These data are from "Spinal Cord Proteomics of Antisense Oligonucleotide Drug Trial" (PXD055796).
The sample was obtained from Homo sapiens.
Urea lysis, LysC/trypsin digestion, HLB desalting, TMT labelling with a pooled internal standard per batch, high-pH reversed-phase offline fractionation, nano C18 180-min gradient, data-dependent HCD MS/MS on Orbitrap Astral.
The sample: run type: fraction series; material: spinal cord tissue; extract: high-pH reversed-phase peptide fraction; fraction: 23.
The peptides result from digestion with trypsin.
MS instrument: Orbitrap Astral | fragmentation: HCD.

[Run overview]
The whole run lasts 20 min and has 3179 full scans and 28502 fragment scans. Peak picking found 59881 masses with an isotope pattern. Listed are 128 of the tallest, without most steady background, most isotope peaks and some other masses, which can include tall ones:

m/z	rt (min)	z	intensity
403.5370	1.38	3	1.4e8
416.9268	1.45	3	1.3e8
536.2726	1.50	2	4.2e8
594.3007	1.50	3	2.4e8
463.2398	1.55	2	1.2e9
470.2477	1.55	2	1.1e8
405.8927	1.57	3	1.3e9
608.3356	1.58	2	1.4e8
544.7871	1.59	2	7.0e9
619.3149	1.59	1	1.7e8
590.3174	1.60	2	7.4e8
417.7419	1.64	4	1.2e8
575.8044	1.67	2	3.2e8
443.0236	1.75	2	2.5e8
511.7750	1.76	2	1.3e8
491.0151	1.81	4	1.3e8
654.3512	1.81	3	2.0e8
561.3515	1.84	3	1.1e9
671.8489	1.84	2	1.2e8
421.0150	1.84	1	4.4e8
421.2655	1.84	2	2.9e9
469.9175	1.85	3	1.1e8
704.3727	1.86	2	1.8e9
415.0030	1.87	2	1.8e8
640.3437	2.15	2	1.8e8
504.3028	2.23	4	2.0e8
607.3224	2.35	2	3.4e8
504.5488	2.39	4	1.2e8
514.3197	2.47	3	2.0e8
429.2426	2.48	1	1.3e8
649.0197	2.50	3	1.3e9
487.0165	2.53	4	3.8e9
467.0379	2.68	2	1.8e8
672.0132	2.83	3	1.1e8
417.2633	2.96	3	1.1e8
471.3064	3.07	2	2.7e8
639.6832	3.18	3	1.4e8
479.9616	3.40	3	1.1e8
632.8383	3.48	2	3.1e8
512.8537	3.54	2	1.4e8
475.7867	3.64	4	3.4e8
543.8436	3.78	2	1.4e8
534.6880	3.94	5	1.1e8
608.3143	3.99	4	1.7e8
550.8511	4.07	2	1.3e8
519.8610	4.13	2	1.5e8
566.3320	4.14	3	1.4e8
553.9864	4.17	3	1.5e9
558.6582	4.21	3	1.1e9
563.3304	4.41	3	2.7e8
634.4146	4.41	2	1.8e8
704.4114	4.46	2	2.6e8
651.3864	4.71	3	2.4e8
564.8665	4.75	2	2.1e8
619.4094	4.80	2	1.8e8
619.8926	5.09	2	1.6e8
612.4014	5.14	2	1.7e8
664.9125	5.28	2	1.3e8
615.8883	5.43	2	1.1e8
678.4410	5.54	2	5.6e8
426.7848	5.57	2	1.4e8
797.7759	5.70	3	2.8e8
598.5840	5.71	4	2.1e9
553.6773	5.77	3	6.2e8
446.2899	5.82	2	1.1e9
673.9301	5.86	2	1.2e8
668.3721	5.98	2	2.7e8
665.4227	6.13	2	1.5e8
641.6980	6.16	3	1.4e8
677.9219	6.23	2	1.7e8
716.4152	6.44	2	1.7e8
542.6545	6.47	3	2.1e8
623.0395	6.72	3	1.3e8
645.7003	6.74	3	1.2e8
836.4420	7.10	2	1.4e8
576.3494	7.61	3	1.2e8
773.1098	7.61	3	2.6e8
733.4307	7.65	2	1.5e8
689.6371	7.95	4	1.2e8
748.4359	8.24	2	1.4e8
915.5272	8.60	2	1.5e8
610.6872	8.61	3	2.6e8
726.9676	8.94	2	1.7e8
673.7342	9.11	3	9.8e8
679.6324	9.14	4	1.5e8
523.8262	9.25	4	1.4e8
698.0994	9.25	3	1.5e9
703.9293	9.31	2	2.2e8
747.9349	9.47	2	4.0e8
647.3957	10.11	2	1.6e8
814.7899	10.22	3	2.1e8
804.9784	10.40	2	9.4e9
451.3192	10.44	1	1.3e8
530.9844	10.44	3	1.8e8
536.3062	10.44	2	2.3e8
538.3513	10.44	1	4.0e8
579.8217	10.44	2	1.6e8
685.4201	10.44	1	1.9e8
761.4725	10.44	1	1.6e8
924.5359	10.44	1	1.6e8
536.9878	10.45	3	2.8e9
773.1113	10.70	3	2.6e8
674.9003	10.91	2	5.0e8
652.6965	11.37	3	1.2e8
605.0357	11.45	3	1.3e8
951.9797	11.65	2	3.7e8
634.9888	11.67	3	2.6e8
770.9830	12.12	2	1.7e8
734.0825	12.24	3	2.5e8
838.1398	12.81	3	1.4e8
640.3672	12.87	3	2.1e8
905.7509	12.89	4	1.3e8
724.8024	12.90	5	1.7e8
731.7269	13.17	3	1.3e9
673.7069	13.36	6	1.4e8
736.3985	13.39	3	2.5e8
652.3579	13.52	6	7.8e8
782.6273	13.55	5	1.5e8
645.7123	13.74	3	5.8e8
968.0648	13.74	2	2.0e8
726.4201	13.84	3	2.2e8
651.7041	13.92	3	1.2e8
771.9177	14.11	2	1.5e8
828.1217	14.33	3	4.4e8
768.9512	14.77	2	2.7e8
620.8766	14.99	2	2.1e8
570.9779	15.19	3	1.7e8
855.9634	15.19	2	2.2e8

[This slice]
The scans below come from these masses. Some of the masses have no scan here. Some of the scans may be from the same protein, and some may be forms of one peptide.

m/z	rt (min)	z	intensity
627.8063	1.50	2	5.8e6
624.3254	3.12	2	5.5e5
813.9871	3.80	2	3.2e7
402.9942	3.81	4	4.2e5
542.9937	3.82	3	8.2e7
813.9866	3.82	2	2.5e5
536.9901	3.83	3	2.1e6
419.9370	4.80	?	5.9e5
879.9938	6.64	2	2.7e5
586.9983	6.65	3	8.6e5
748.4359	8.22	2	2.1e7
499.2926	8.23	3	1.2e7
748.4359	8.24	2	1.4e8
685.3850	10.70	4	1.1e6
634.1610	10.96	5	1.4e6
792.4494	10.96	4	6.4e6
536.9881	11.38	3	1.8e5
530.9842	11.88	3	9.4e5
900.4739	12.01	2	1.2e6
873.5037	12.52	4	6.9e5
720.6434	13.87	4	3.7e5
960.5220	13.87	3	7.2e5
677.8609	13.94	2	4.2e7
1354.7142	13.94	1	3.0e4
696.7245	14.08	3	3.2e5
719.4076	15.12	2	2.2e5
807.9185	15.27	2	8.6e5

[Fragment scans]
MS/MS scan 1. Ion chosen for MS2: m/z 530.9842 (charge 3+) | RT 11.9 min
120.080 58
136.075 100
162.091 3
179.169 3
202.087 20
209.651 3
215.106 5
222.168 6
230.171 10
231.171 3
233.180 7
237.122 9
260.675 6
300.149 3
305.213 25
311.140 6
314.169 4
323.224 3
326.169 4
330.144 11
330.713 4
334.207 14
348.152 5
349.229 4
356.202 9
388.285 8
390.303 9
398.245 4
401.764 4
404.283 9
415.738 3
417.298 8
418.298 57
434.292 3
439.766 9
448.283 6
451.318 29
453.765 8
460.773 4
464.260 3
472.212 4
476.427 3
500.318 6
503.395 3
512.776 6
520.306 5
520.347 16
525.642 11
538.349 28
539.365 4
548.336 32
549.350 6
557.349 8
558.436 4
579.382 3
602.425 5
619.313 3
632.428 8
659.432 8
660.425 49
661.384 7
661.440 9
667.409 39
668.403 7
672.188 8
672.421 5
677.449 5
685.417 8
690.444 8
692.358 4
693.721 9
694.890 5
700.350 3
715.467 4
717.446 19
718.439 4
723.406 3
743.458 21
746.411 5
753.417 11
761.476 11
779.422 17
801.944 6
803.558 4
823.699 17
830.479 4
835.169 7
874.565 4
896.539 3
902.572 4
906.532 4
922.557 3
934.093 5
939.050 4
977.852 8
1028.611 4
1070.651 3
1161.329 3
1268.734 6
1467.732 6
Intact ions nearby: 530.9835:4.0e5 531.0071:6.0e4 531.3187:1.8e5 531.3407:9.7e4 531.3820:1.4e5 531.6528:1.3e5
Match: no reliable match

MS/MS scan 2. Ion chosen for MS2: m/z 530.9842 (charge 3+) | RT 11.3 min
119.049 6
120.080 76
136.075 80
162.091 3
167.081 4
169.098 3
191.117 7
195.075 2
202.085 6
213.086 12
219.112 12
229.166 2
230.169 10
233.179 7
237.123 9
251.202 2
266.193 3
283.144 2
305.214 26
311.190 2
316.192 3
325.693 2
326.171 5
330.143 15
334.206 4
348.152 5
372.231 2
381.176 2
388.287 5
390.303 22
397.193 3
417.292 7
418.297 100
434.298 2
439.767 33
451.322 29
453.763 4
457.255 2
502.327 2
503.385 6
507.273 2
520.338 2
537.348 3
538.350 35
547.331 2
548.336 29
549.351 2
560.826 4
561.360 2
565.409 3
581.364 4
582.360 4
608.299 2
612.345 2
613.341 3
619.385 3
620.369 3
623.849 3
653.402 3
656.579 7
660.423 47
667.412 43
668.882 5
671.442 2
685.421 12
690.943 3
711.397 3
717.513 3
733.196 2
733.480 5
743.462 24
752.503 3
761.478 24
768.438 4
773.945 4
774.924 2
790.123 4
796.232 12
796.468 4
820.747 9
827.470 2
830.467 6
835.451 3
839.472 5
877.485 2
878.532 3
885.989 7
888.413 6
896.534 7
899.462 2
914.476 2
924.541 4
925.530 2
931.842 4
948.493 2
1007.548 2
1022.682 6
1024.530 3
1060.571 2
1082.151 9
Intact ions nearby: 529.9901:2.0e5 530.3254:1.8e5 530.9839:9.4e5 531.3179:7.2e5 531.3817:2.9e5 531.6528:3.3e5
Match: [TMTpro]-LIETYFS[Dehydrated]K[TMTpro] (confidence 20%); or [TMTpro]-LIET[Dehydrated]YFSK[TMTpro] (confidence 20%)
The fragments leave the site open.
Protein: Myelin proteolipid protein (PLP1, P60201), if the peptide is right
Ion assignments for the leading candidate:
451.322 → y1
520.338 → y2
667.412 → y3
334.206 → y3++
830.467 → y4
1060.571 → y6
418.297 → b1
660.423 → b3
761.478 → b4
924.541 → b5
434.298 → y1-NH3
502.327 → y2-H2O
325.693 → y3-NH3++
457.255 → y5-H2O++
743.462 → b4-H2O
390.303 → a1
503.385 → a2
733.480 → a4
120.080 → imm(F)
136.075 → imm(Y)
305.214 → whole tag

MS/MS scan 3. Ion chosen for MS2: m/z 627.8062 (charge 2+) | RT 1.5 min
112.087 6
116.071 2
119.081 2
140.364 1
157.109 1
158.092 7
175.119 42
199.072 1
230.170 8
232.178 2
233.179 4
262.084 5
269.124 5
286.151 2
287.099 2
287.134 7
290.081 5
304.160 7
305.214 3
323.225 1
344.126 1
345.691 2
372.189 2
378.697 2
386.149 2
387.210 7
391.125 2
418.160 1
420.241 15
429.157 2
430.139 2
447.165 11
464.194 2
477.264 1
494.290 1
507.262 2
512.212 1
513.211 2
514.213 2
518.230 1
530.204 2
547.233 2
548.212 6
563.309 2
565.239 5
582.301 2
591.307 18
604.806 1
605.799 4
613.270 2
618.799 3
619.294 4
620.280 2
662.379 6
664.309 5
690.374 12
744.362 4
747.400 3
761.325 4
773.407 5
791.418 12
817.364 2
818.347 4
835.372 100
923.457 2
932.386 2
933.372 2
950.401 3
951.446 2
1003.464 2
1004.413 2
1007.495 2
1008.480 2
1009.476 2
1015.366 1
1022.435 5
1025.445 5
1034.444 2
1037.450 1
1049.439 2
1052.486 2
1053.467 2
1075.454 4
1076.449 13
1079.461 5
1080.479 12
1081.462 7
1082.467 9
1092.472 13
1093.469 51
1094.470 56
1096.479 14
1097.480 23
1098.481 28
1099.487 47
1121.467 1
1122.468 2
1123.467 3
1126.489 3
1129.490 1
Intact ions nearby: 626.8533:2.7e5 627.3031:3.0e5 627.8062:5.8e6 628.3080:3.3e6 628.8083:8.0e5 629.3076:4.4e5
Match: [TMTpro]-DGNVTC[Carbamidomethyl]ER (confidence 99%)
Protein: Fascin (FSCN1, Q16658)
Ion assignments:
175.119 → y1
304.160 → y2
464.194 → y3
565.239 → y4
664.309 → y5
835.372 → y7
420.241 → b1
477.264 → b2
591.307 → b3
690.374 → b4
791.418 → b5
951.446 → b6
1080.479 → b7
157.109 → y1-H2O
158.092 → y1-NH3
286.151 → y2-H2O
287.134 → y2-NH3
447.165 → y3-NH3
547.233 → y4-H2O
548.212 → y4-NH3
761.325 → y6-NH3
817.364 → y7-H2O
818.347 → y7-NH3
773.407 → b5-H2O
563.309 → a3
662.379 → a4
923.457 → a6
618.799 → precursor-H2O++
619.294 → precursor-NH3++
262.084 → internal-TC[Carbamidomethyl]
290.081 → internal-C[Carbamidomethyl]E
372.189 → internal-GNVT
391.125 → internal-TC[Carbamidomethyl]E
112.087 → imm(R-NH3)
305.214 → whole tag

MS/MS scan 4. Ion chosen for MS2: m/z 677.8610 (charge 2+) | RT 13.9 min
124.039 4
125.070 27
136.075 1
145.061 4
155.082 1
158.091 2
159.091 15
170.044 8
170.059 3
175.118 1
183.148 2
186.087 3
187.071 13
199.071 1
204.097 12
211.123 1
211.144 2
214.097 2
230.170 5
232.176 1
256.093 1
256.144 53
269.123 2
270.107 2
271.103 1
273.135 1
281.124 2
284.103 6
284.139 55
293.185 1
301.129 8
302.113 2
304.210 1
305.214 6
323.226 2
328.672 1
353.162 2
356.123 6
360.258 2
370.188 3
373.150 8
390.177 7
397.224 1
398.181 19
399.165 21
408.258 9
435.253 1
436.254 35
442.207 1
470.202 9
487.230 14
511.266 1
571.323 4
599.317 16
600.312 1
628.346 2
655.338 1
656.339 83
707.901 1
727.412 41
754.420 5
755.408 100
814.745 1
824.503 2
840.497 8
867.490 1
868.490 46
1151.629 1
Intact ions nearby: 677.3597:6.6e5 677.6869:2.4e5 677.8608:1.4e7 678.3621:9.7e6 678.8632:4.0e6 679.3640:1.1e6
Match: [TMTpro]-MYGVLPWNA (confidence 99%)
Protein: Myelin proteolipid protein (PLP1, P60201)
Ion assignments:
204.097 → y2
390.177 → y3
487.230 → y4
600.312 → y5
436.254 → b1
599.317 → b2
656.339 → b3
755.408 → b4
868.490 → b5
1151.629 → b7
186.087 → y2-H2O
187.071 → y2-NH3
373.150 → y3-NH3
470.202 → y4-NH3
408.258 → a1
571.323 → a2
628.346 → a3
727.412 → a4
840.497 → a5
183.148 → internal-LP-CO
211.144 → internal-LP
256.144 → internal-PW-CO
273.135 → internal-WN-CO
284.139 → internal-PW
301.129 → internal-WN
397.224 → internal-LPW
398.181 → internal-PWN
511.266 → internal-LPWN
136.075 → imm(Y)
159.091 → imm(W)
305.214 → whole tag

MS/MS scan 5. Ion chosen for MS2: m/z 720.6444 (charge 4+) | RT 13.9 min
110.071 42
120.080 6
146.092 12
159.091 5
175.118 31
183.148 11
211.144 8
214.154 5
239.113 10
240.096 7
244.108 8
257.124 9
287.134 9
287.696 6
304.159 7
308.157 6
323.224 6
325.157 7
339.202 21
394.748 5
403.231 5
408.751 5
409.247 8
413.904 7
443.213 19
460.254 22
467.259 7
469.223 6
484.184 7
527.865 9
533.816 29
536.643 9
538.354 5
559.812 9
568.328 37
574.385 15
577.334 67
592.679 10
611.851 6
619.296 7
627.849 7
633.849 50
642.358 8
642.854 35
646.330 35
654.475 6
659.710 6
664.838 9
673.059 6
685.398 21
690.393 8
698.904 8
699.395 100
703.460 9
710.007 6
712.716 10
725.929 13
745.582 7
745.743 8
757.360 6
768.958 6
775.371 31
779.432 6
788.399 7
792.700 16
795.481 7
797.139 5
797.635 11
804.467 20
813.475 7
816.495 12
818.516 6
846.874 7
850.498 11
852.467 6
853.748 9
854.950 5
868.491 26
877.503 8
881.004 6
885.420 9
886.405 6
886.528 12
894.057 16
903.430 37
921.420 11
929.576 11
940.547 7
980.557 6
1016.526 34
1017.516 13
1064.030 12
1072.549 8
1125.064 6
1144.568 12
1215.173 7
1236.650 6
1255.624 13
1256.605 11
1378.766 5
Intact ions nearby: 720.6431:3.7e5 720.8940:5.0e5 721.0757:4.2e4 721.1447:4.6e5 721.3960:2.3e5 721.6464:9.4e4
Match: [TMTpro]-GIVQNLHSMLPIQQLQEWGVER (confidence 99%)
Protein: Sedoheptulokinase (SHPK, Q9UHJ6)
Ion assignments:
175.118 → y1
304.159 → y2
403.231 → y3
460.254 → y4
646.330 → y5
775.371 → y6
903.430 → y7
1016.526 → y8
1144.568 → y9
574.385 → b3
816.495 → b5
929.576 → b6
533.816 → b7++
577.334 → b8++
642.854 → b9++
699.395 → b10++
804.467 → b12++
868.491 → b13++
287.134 → y2-NH3
757.360 → y6-H2O
885.420 → y7-H2O
886.405 → y7-NH3
443.213 → y7-H2O++
1255.624 → y10-NH3
854.950 → y14-H2O++
568.328 → b8-H2O++
633.849 → b9-H2O++
690.393 → b10-H2O++
980.557 → b15-NH3++
183.148 → internal-LP-CO
211.144 → internal-LP
244.108 → internal-WG
257.124 → internal-QQ
339.202 → internal-PIQ
467.259 → internal-PIQQ
469.223 → internal-LHSM
110.071 → imm(H)
159.091 → imm(W)

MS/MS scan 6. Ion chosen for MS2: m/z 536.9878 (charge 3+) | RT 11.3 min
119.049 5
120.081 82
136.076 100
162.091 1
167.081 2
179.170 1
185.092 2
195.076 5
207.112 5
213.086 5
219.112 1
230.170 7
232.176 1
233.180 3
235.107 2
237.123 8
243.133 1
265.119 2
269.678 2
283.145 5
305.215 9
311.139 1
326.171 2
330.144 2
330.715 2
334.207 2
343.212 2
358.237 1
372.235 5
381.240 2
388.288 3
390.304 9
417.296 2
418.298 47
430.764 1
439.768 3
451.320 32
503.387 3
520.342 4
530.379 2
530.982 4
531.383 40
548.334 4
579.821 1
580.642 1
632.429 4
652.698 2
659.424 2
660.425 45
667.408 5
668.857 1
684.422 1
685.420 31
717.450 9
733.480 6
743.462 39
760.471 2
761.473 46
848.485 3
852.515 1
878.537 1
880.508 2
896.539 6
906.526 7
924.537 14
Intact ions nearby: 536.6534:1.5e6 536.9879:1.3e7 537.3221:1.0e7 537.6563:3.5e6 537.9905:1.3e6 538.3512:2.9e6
Match: [TMTpro]-LIETYFSK[TMTpro] (confidence 99%)
Protein: Myelin proteolipid protein (PLP1, P60201)
Ion assignments:
451.320 → y1
269.678 → y2++
685.420 → y3
343.212 → y3++
848.485 → y4
418.298 → b1
531.383 → b2
660.425 → b3
761.473 → b4
924.537 → b5
520.342 → y2-H2O
667.408 → y3-H2O
334.207 → y3-H2O++
743.462 → b4-H2O
906.526 → b5-H2O
390.304 → a1
503.387 → a2
632.429 → a3
733.480 → a4
896.539 → a5
530.982 → precursor-H2O+++
207.112 → internal-FS-CO
235.107 → internal-FS
237.123 → internal-TY-CO
243.133 → internal-IE
265.119 → internal-TY
283.145 → internal-YF-CO
311.139 → internal-YF
120.081 → imm(F)
136.076 → imm(Y)
305.215 → whole tag

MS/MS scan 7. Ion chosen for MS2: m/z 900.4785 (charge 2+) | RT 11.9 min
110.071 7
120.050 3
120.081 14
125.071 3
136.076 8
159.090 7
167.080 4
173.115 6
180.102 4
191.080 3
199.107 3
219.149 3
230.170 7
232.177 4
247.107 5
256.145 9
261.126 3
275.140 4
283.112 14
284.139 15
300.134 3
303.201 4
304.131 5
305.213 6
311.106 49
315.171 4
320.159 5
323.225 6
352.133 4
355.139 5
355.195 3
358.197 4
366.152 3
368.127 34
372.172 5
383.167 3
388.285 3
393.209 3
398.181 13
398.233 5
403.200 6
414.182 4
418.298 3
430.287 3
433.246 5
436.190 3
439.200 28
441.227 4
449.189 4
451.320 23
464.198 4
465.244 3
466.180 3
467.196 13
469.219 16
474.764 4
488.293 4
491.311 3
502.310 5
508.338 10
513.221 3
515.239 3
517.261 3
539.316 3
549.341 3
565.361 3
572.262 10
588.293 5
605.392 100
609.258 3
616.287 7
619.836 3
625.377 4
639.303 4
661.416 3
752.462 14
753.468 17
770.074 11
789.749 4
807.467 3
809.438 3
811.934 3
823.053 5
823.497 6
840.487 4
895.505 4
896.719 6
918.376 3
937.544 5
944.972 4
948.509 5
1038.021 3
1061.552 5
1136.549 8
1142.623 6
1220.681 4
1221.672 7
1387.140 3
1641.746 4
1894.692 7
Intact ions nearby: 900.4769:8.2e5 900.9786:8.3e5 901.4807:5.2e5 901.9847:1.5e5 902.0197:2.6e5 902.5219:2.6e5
Match: M[Oxidation]YGVLPWNAFPGK[TMTpro] (confidence 99%)
Protein: Myelin proteolipid protein (PLP1, P60201)
Ion assignments:
451.320 → y1
508.338 → y2
605.392 → y3
752.462 → y4
823.497 → y5
937.544 → y6
1220.681 → y8
311.106 → b2
368.127 → b3
467.196 → b4
491.311 → y2-NH3
247.107 → b2-CH4SO
304.131 → b3-CH4SO
403.200 → b4-CH4SO
449.189 → b4-H2O
120.050 → a1
283.112 → a2
439.200 → a4
256.145 → internal-PW-CO
284.139 → internal-PW
320.159 → internal-YGV
398.181 → internal-PWN
433.246 → internal-YGVL
469.219 → internal-PWNA
616.287 → internal-PWNAF
120.081 → imm(F)
136.076 → imm(Y)
159.090 → imm(W)
305.213 → whole tag

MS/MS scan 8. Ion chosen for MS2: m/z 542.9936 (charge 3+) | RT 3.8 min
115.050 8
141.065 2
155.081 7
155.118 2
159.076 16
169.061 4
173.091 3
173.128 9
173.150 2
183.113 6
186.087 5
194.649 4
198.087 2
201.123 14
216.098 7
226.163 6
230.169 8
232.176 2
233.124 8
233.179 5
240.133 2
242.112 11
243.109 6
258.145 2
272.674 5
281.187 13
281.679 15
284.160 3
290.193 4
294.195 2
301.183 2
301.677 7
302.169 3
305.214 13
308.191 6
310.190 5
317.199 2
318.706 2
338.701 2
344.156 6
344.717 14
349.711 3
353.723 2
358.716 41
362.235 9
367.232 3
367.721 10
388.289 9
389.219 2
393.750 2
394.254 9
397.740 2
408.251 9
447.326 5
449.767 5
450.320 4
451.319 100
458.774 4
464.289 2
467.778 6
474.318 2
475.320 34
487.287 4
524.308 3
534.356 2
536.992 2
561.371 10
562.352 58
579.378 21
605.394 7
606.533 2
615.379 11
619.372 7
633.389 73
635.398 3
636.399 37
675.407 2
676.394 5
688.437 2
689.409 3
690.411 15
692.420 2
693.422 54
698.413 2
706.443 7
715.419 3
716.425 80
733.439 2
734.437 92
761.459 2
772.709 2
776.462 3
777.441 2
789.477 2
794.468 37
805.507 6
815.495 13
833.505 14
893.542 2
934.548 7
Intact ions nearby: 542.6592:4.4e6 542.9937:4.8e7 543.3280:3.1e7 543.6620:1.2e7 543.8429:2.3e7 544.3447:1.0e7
Match: [TMTpro]-GLSATVTGGQK[TMTpro] (confidence 99%)
Protein: Myelin proteolipid protein (PLP1, P60201)
Ion assignments:
451.319 → y1
226.163 → y1++
579.378 → y2
290.193 → y2++
636.399 → y3
318.706 → y3++
693.422 → y4
794.468 → y5
397.740 → y5++
893.542 → y6
362.235 → b1
475.320 → b2
562.352 → b3
633.389 → b4
734.437 → b5
833.505 → b6
934.548 → b7
561.371 → y2-H2O
281.679 → y2-NH3++
619.372 → y3-NH3
310.190 → y3-NH3++
675.407 → y4-H2O
676.394 → y4-NH3
338.701 → y4-NH3++
776.462 → y5-H2O
777.441 → y5-NH3
524.308 → y8-H2O++
615.379 → b4-H2O
716.425 → b5-H2O
815.495 → b6-H2O
447.326 → a2
534.356 → a3
605.394 → a4
706.443 → a5
805.507 → a6
536.992 → precursor-H2O+++
115.050 → internal-GG
141.065 → internal-SA-H2O
155.081 → internal-AT-H2O
159.076 → internal-SA
173.091 → internal-AT
173.128 → internal-LS-CO
183.113 → internal-LS-H2O
186.087 → internal-GQ
198.087 → internal-TGG-H2O
201.123 → internal-LS
216.098 → internal-TGG
240.133 → internal-VTG-H2O
243.109 → internal-GGQ
258.145 → internal-VTG
284.160 → internal-TVT-H2O
302.169 → internal-TVT
344.156 → internal-TGGQ
305.214 → whole tag

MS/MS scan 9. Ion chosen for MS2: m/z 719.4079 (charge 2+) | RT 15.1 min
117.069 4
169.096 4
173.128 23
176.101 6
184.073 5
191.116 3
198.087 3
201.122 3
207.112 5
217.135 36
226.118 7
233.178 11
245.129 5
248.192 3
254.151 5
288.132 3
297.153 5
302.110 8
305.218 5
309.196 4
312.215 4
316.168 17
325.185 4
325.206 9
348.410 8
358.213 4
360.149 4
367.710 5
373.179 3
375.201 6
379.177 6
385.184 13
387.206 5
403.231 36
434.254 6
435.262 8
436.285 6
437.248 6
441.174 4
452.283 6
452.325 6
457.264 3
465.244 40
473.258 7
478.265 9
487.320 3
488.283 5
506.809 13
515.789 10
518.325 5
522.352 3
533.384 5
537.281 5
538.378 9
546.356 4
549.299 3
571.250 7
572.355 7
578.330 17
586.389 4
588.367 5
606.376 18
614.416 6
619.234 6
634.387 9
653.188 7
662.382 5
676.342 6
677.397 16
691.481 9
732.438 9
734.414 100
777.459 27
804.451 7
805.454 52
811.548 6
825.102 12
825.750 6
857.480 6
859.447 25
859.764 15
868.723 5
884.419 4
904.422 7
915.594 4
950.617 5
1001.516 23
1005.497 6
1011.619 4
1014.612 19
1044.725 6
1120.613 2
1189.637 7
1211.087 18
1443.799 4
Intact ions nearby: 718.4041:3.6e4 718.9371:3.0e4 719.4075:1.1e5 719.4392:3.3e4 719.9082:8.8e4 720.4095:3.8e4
Match: [TMTpro]-C[Carbamidomethyl]LVGAPFASLV (confidence 98%)
Protein: Myelin proteolipid protein (PLP1, P60201)
Ion assignments:
465.244 → b1
578.330 → b2
677.397 → b3
734.414 → b4
805.454 → b5
1120.613 → b8
1189.637 → b9-H2O
437.248 → a1
777.459 → a5
226.118 → internal-GAP
325.185 → internal-VGAP

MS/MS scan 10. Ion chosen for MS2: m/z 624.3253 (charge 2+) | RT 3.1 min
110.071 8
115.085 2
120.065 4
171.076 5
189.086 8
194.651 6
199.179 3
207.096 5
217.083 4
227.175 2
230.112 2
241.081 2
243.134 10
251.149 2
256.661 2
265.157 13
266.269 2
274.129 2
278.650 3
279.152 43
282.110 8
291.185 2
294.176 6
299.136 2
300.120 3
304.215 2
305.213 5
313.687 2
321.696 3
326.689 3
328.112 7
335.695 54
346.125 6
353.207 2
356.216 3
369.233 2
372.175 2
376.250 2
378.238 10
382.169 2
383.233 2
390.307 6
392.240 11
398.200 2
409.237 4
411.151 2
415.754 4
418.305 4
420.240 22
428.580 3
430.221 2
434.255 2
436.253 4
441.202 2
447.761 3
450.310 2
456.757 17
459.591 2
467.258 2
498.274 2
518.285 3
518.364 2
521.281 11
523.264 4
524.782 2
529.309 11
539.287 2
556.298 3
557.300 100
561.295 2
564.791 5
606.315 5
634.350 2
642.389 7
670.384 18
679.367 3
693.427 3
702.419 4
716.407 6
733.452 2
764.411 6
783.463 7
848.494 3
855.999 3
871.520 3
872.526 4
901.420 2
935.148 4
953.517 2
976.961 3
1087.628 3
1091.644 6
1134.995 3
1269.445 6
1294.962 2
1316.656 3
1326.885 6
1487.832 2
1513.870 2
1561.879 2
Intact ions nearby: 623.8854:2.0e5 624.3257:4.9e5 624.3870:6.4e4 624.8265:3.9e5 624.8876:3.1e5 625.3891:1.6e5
Match: [TMTpro]-DHLLEEST (confidence 99%)
Protein: Reticulon-1 (RTN1, Q16799)
Ion assignments:
120.065 → y1
207.096 → y2
420.240 → b1
557.300 → b2
670.384 → b3
783.463 → b4
392.240 → b4++
456.757 → b5++
521.281 → b6++
564.791 → b7++
189.086 → y2-H2O
539.287 → b2-H2O
383.233 → b4-H2O++
529.309 → a2
642.389 → a3
328.112 → internal-EES-H2O
346.125 → internal-EES
356.216 → internal-LLE
372.175 → internal-LEE
110.071 → imm(H)
305.213 → whole tag

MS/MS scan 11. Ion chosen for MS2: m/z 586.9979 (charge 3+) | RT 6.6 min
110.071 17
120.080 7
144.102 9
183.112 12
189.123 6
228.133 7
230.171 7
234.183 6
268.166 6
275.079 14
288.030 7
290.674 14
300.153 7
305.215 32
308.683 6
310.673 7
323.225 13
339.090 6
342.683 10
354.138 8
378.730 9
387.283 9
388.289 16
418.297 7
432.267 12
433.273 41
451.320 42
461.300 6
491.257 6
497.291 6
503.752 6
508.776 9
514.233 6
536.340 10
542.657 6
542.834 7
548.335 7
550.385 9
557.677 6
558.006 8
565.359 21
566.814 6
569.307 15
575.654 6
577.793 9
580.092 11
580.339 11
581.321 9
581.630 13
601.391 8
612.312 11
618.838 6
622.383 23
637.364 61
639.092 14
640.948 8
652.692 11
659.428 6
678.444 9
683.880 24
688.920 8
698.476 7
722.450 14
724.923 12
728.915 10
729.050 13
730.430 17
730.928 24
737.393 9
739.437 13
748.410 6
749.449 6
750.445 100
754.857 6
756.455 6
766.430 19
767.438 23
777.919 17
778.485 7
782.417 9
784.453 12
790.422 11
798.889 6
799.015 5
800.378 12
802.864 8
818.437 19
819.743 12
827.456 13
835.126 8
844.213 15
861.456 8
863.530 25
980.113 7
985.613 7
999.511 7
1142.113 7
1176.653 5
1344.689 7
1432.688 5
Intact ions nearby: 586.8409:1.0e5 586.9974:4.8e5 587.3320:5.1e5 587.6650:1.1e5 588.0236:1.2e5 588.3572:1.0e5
Match: [TMTpro]-QFGLINC[Carbamidomethyl]GNK[TMTpro] (confidence 99%)
Protein: Fascin (FSCN1, Q16658)
Ion assignments:
451.320 → y1
565.359 → y2
622.383 → y3
782.417 → y4
433.273 → b1
580.339 → b2
637.364 → b3
750.445 → b4
863.530 → b5
548.335 → y2-NH3
722.450 → a4
581.321 → precursor-NH3+++
120.080 → imm(F)
305.215 → whole tag

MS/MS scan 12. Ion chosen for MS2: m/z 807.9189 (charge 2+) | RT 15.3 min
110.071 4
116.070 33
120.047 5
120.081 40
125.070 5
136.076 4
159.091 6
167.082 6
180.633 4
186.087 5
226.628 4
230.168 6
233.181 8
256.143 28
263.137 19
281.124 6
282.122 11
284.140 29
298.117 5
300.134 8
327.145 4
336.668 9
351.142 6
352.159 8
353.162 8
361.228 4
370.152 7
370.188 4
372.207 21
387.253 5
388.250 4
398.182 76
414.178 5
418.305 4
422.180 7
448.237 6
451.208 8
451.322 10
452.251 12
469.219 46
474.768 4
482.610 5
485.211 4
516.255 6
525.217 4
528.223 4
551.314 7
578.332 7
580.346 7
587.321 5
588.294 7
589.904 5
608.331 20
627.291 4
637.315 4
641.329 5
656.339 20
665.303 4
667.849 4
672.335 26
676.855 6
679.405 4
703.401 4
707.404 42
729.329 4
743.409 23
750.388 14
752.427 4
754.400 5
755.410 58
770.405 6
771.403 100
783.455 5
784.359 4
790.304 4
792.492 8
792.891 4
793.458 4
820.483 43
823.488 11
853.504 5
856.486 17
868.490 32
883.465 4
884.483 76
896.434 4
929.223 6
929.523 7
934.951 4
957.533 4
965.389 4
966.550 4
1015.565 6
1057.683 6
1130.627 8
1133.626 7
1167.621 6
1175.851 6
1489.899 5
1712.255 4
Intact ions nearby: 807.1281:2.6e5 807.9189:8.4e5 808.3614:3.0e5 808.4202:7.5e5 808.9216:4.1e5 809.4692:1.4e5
Match: [TMTpro]-M[Oxidation]YGVLPWNAFP (confidence 99%)
Protein: Myelin proteolipid protein (PLP1, P60201)
Ion assignments:
116.070 → y1
263.137 → y2
452.251 → b1
672.335 → b3
771.403 → b4
884.483 → b5
1167.621 → b7
551.314 → b2-CH4SO
707.404 → b4-CH4SO
587.321 → a2
743.409 → a4
856.486 → a5
398.182 → internal-PWN
469.219 → internal-PWNA
120.081 → imm(F)
136.076 → imm(Y)
159.091 → imm(W)

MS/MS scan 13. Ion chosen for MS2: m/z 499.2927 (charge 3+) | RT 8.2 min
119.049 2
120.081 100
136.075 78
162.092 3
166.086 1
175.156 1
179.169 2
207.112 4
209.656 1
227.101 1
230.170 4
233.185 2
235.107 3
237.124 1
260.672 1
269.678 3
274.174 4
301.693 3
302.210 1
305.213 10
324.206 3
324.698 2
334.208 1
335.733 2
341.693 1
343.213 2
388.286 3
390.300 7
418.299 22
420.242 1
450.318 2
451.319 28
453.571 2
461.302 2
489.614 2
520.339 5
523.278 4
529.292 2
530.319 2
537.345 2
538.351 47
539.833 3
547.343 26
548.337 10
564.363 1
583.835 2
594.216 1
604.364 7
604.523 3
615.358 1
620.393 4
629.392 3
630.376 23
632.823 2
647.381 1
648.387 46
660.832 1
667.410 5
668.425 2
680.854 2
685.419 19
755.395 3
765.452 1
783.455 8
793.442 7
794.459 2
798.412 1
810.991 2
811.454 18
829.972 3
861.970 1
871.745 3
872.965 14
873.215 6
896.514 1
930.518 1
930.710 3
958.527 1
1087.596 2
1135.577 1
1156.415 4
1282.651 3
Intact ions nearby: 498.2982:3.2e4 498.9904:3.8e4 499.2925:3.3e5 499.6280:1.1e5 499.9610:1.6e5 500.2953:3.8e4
Relative to scan 6, this peptide measures about 113.09 Da lighter. Shared peaks include scan 6's b1, y1, y2++, y3 and y3++. Moved by the same mass: that scan's b3 to 547.343 (b2 here), b4 to 648.387 (b3 here), b5 to 811.454 (b4 here).
Match: [TMTpro]-IETYFSK[TMTpro] (confidence 99%)
Protein: Myelin proteolipid protein (PLP1, P60201)
Ion assignments:
451.319 → y1
538.351 → y2
269.678 → y2++
685.419 → y3
343.213 → y3++
418.299 → b1
547.343 → b2
648.387 → b3
811.454 → b4
958.527 → b5
520.339 → y2-H2O
260.672 → y2-H2O++
667.410 → y3-H2O
334.208 → y3-H2O++
630.376 → b3-H2O
793.442 → b4-H2O
390.300 → a1
620.393 → a3
783.455 → a4
930.518 → a5
207.112 → internal-FS-CO
235.107 → internal-FS
120.081 → imm(F)
136.075 → imm(Y)
305.213 → whole tag

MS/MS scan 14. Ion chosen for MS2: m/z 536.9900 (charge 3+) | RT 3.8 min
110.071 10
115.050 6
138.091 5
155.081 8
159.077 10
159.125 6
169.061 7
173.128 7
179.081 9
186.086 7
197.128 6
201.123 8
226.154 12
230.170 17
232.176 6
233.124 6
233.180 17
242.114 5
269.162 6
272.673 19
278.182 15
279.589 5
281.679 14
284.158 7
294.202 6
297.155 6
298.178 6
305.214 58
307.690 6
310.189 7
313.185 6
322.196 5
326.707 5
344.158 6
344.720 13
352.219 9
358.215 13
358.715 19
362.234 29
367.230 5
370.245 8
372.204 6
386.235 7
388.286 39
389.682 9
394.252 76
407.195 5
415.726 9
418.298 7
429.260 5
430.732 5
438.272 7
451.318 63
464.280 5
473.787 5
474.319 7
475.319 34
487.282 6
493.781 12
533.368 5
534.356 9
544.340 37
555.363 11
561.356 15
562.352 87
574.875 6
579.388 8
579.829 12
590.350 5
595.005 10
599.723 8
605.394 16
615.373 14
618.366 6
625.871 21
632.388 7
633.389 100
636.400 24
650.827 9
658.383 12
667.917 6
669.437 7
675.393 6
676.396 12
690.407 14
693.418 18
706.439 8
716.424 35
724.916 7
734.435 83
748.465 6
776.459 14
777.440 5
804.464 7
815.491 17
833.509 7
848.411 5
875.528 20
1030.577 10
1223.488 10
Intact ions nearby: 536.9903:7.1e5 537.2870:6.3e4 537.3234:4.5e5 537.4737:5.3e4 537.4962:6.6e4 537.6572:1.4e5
Compared with scan 8, this peptide measures about 18.01 Da lighter. Shared peaks include scan 8's b2, b3, b4, b5, b6, y1, y3 and y4. Shifted by that mass: that scan's y5 to 776.459, y6 to 875.528.
Match: [TMTpro]-GLSATVT[Dehydrated]GGQK[TMTpro] (confidence 90%)
Protein: Myelin proteolipid protein (PLP1, P60201)
Ion assignments:
451.318 → y1
636.400 → y3
693.418 → y4
776.459 → y5
875.528 → y6
438.272 → y6++
362.234 → b1
475.319 → b2
562.352 → b3
633.389 → b4
734.435 → b5
833.509 → b6
1030.577 → b9
281.679 → y2-NH3++
310.189 → y3-NH3++
676.396 → y4-NH3
429.260 → y6-H2O++
544.340 → b3-H2O
615.373 → b4-H2O
716.424 → b5-H2O
815.491 → b6-H2O
534.356 → a3
605.394 → a4
706.439 → a5
115.050 → internal-GG
159.077 → internal-SA
173.128 → internal-LS-CO
186.086 → internal-GQ
201.123 → internal-LS
284.158 → internal-TVT[Dehydrated]
297.155 → internal-VT[Dehydrated]GG
305.214 → whole tag

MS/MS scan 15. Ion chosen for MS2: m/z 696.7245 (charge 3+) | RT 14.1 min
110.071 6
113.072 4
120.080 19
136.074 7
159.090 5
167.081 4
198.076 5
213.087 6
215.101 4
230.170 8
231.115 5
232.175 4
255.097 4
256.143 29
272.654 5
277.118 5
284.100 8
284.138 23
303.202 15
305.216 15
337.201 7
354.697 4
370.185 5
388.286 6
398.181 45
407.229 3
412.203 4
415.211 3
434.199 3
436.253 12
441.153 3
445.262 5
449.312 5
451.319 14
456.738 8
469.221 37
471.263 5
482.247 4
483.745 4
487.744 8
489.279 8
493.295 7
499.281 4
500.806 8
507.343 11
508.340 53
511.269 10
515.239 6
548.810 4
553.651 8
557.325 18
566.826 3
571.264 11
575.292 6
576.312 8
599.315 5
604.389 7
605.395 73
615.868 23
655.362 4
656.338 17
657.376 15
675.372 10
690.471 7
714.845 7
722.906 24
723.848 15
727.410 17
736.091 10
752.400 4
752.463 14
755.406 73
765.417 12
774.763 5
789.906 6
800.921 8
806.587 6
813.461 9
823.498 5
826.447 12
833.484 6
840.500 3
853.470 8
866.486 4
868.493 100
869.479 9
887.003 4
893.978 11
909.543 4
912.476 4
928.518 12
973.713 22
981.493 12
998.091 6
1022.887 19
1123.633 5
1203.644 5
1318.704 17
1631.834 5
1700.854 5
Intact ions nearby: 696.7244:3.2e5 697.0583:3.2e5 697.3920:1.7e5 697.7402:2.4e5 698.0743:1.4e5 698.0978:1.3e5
Against scan 7, the neutral mass is about 288.21 Da heavier. The peaks in common include that scan's y1, y2, y3, y4 and y5. Shifted by that mass: scan 7's b2 to 599.315, b3 to 656.338, b4 to 755.406.
Match: [TMTpro]-MYGVLPWNAFPGK[TMTpro] (confidence 99%)
Protein: Myelin proteolipid protein (PLP1, P60201)
Ion assignments:
451.319 → y1
508.340 → y2
605.395 → y3
303.202 → y3++
752.463 → y4
823.498 → y5
1123.633 → y7
436.253 → b1
599.315 → b2
656.338 → b3
755.406 → b4
868.493 → b5
1203.644 → y8-NH3
1318.704 → b9-H2O
727.410 → a4
840.500 → a5
398.181 → internal-PWN
469.221 → internal-PWNA
511.269 → internal-LPWN
120.080 → imm(F)
136.074 → imm(Y)
159.090 → imm(W)
305.216 → whole tag

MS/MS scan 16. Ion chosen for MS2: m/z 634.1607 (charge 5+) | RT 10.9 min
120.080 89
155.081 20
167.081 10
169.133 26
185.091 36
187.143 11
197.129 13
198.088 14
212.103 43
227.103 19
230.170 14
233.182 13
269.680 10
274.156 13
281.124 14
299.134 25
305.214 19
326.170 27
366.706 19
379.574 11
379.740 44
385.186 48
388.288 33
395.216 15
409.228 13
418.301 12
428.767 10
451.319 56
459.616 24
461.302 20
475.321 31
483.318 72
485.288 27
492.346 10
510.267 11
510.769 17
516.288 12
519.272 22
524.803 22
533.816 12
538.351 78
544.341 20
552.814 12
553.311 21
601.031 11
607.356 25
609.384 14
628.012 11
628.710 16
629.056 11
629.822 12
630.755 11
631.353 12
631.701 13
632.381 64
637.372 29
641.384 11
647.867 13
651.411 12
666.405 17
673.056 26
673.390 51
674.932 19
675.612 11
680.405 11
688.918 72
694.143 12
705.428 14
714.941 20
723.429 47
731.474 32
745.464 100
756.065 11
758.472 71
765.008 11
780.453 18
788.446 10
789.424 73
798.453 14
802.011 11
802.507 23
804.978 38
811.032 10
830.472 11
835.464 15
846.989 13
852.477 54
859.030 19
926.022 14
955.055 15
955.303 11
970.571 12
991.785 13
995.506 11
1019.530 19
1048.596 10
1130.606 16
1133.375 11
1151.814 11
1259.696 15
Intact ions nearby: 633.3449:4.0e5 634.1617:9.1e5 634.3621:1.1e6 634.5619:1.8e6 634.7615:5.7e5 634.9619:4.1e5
Match: [TMTpro]-LGC[Carbamidomethyl]PGFTLPEVK[TMTpro]PNPVEGGASK[TMTpro] (confidence 99%)
Protein: Glutamate--cysteine ligase catalytic subunit (GCLC, P48506)
Ion assignments:
451.319 → y1
538.351 → y2
269.680 → y2++
609.384 → y3
666.405 → y4
723.429 → y5
852.477 → y6
1048.596 → y8
524.803 → y8++
1259.696 → y10
673.056 → y14+++
418.301 → b1
475.321 → b2
789.424 → b5
705.428 → y5-H2O
835.464 → y6-NH3
516.288 → y8-NH3++
1019.530 → b7-H2O
607.356 → a3
630.755 → precursor-NH3^5
326.170 → internal-PEV
758.472 → internal-PEVK[TMTpro]
120.080 → imm(F)
305.214 → whole tag
673.390 → y14+++ isotope

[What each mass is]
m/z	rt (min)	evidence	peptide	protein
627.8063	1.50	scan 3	[TMTpro]-DGNVTC[Carbamidomethyl]ER	FSCN1
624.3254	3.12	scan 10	[TMTpro]-DHLLEEST	RTN1
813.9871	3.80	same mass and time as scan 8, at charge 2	[TMTpro]-GLSATVTGGQK[TMTpro]	PLP1
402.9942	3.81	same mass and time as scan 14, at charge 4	[TMTpro]-GLSATVT[Dehydrated]GGQK[TMTpro]	PLP1
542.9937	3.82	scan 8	[TMTpro]-GLSATVTGGQK[TMTpro]	PLP1
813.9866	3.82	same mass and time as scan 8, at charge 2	[TMTpro]-GLSATVTGGQK[TMTpro]	PLP1
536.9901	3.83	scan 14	[TMTpro]-GLSATVT[Dehydrated]GGQK[TMTpro]	PLP1
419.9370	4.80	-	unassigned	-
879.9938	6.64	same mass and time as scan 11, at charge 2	[TMTpro]-QFGLINC[Carbamidomethyl]GNK[TMTpro]	FSCN1
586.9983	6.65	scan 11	[TMTpro]-QFGLINC[Carbamidomethyl]GNK[TMTpro]	FSCN1
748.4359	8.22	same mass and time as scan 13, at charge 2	[TMTpro]-IETYFSK[TMTpro]	PLP1
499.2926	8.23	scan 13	[TMTpro]-IETYFSK[TMTpro]	PLP1
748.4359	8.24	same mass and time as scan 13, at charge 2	[TMTpro]-IETYFSK[TMTpro]	PLP1
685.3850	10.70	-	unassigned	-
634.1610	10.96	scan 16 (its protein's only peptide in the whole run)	[TMTpro]-LGC[Carbamidomethyl]PGFTLPEVK[TMTpro]PNPVEGGASK[TMTpro]	GCLC (rests on one peptide)
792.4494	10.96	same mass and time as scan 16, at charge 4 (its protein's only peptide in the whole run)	[TMTpro]-LGC[Carbamidomethyl]PGFTLPEVK[TMTpro]PNPVEGGASK[TMTpro]	GCLC (rests on one peptide)
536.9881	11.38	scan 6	[TMTpro]-LIETYFSK[TMTpro]	PLP1
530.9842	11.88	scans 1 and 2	[TMTpro]-LIETYFS[Dehydrated]K[TMTpro] (only a guess)	PLP1, if the peptide is right
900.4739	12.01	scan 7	M[Oxidation]YGVLPWNAFPGK[TMTpro]	PLP1
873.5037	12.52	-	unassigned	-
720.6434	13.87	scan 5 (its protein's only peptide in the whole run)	[TMTpro]-GIVQNLHSMLPIQQLQEWGVER	SHPK (rests on one peptide)
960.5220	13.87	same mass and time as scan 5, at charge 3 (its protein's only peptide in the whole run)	[TMTpro]-GIVQNLHSMLPIQQLQEWGVER	SHPK (rests on one peptide)
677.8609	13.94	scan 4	[TMTpro]-MYGVLPWNA	PLP1
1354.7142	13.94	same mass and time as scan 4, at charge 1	[TMTpro]-MYGVLPWNA	PLP1
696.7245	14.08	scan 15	[TMTpro]-MYGVLPWNAFPGK[TMTpro]	PLP1
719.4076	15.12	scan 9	[TMTpro]-C[Carbamidomethyl]LVGAPFASLV	PLP1
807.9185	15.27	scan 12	[TMTpro]-M[Oxidation]YGVLPWNAFP	PLP1

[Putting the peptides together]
- Scans 3 and 11: 2 peptides of Fascin (FSCN1, Q16658). These scans cover residues 13-22 and 75-82 of its 493 residues.
- Scans 4, 6, 7, 8, 9, 12, 13, 14 and 15: 7 peptides of Myelin proteolipid protein (PLP1, P60201). These scans cover residues 10-20, 46-53, 112-122 and 206-218 of its 277 residues. Scan 2 may belong here too.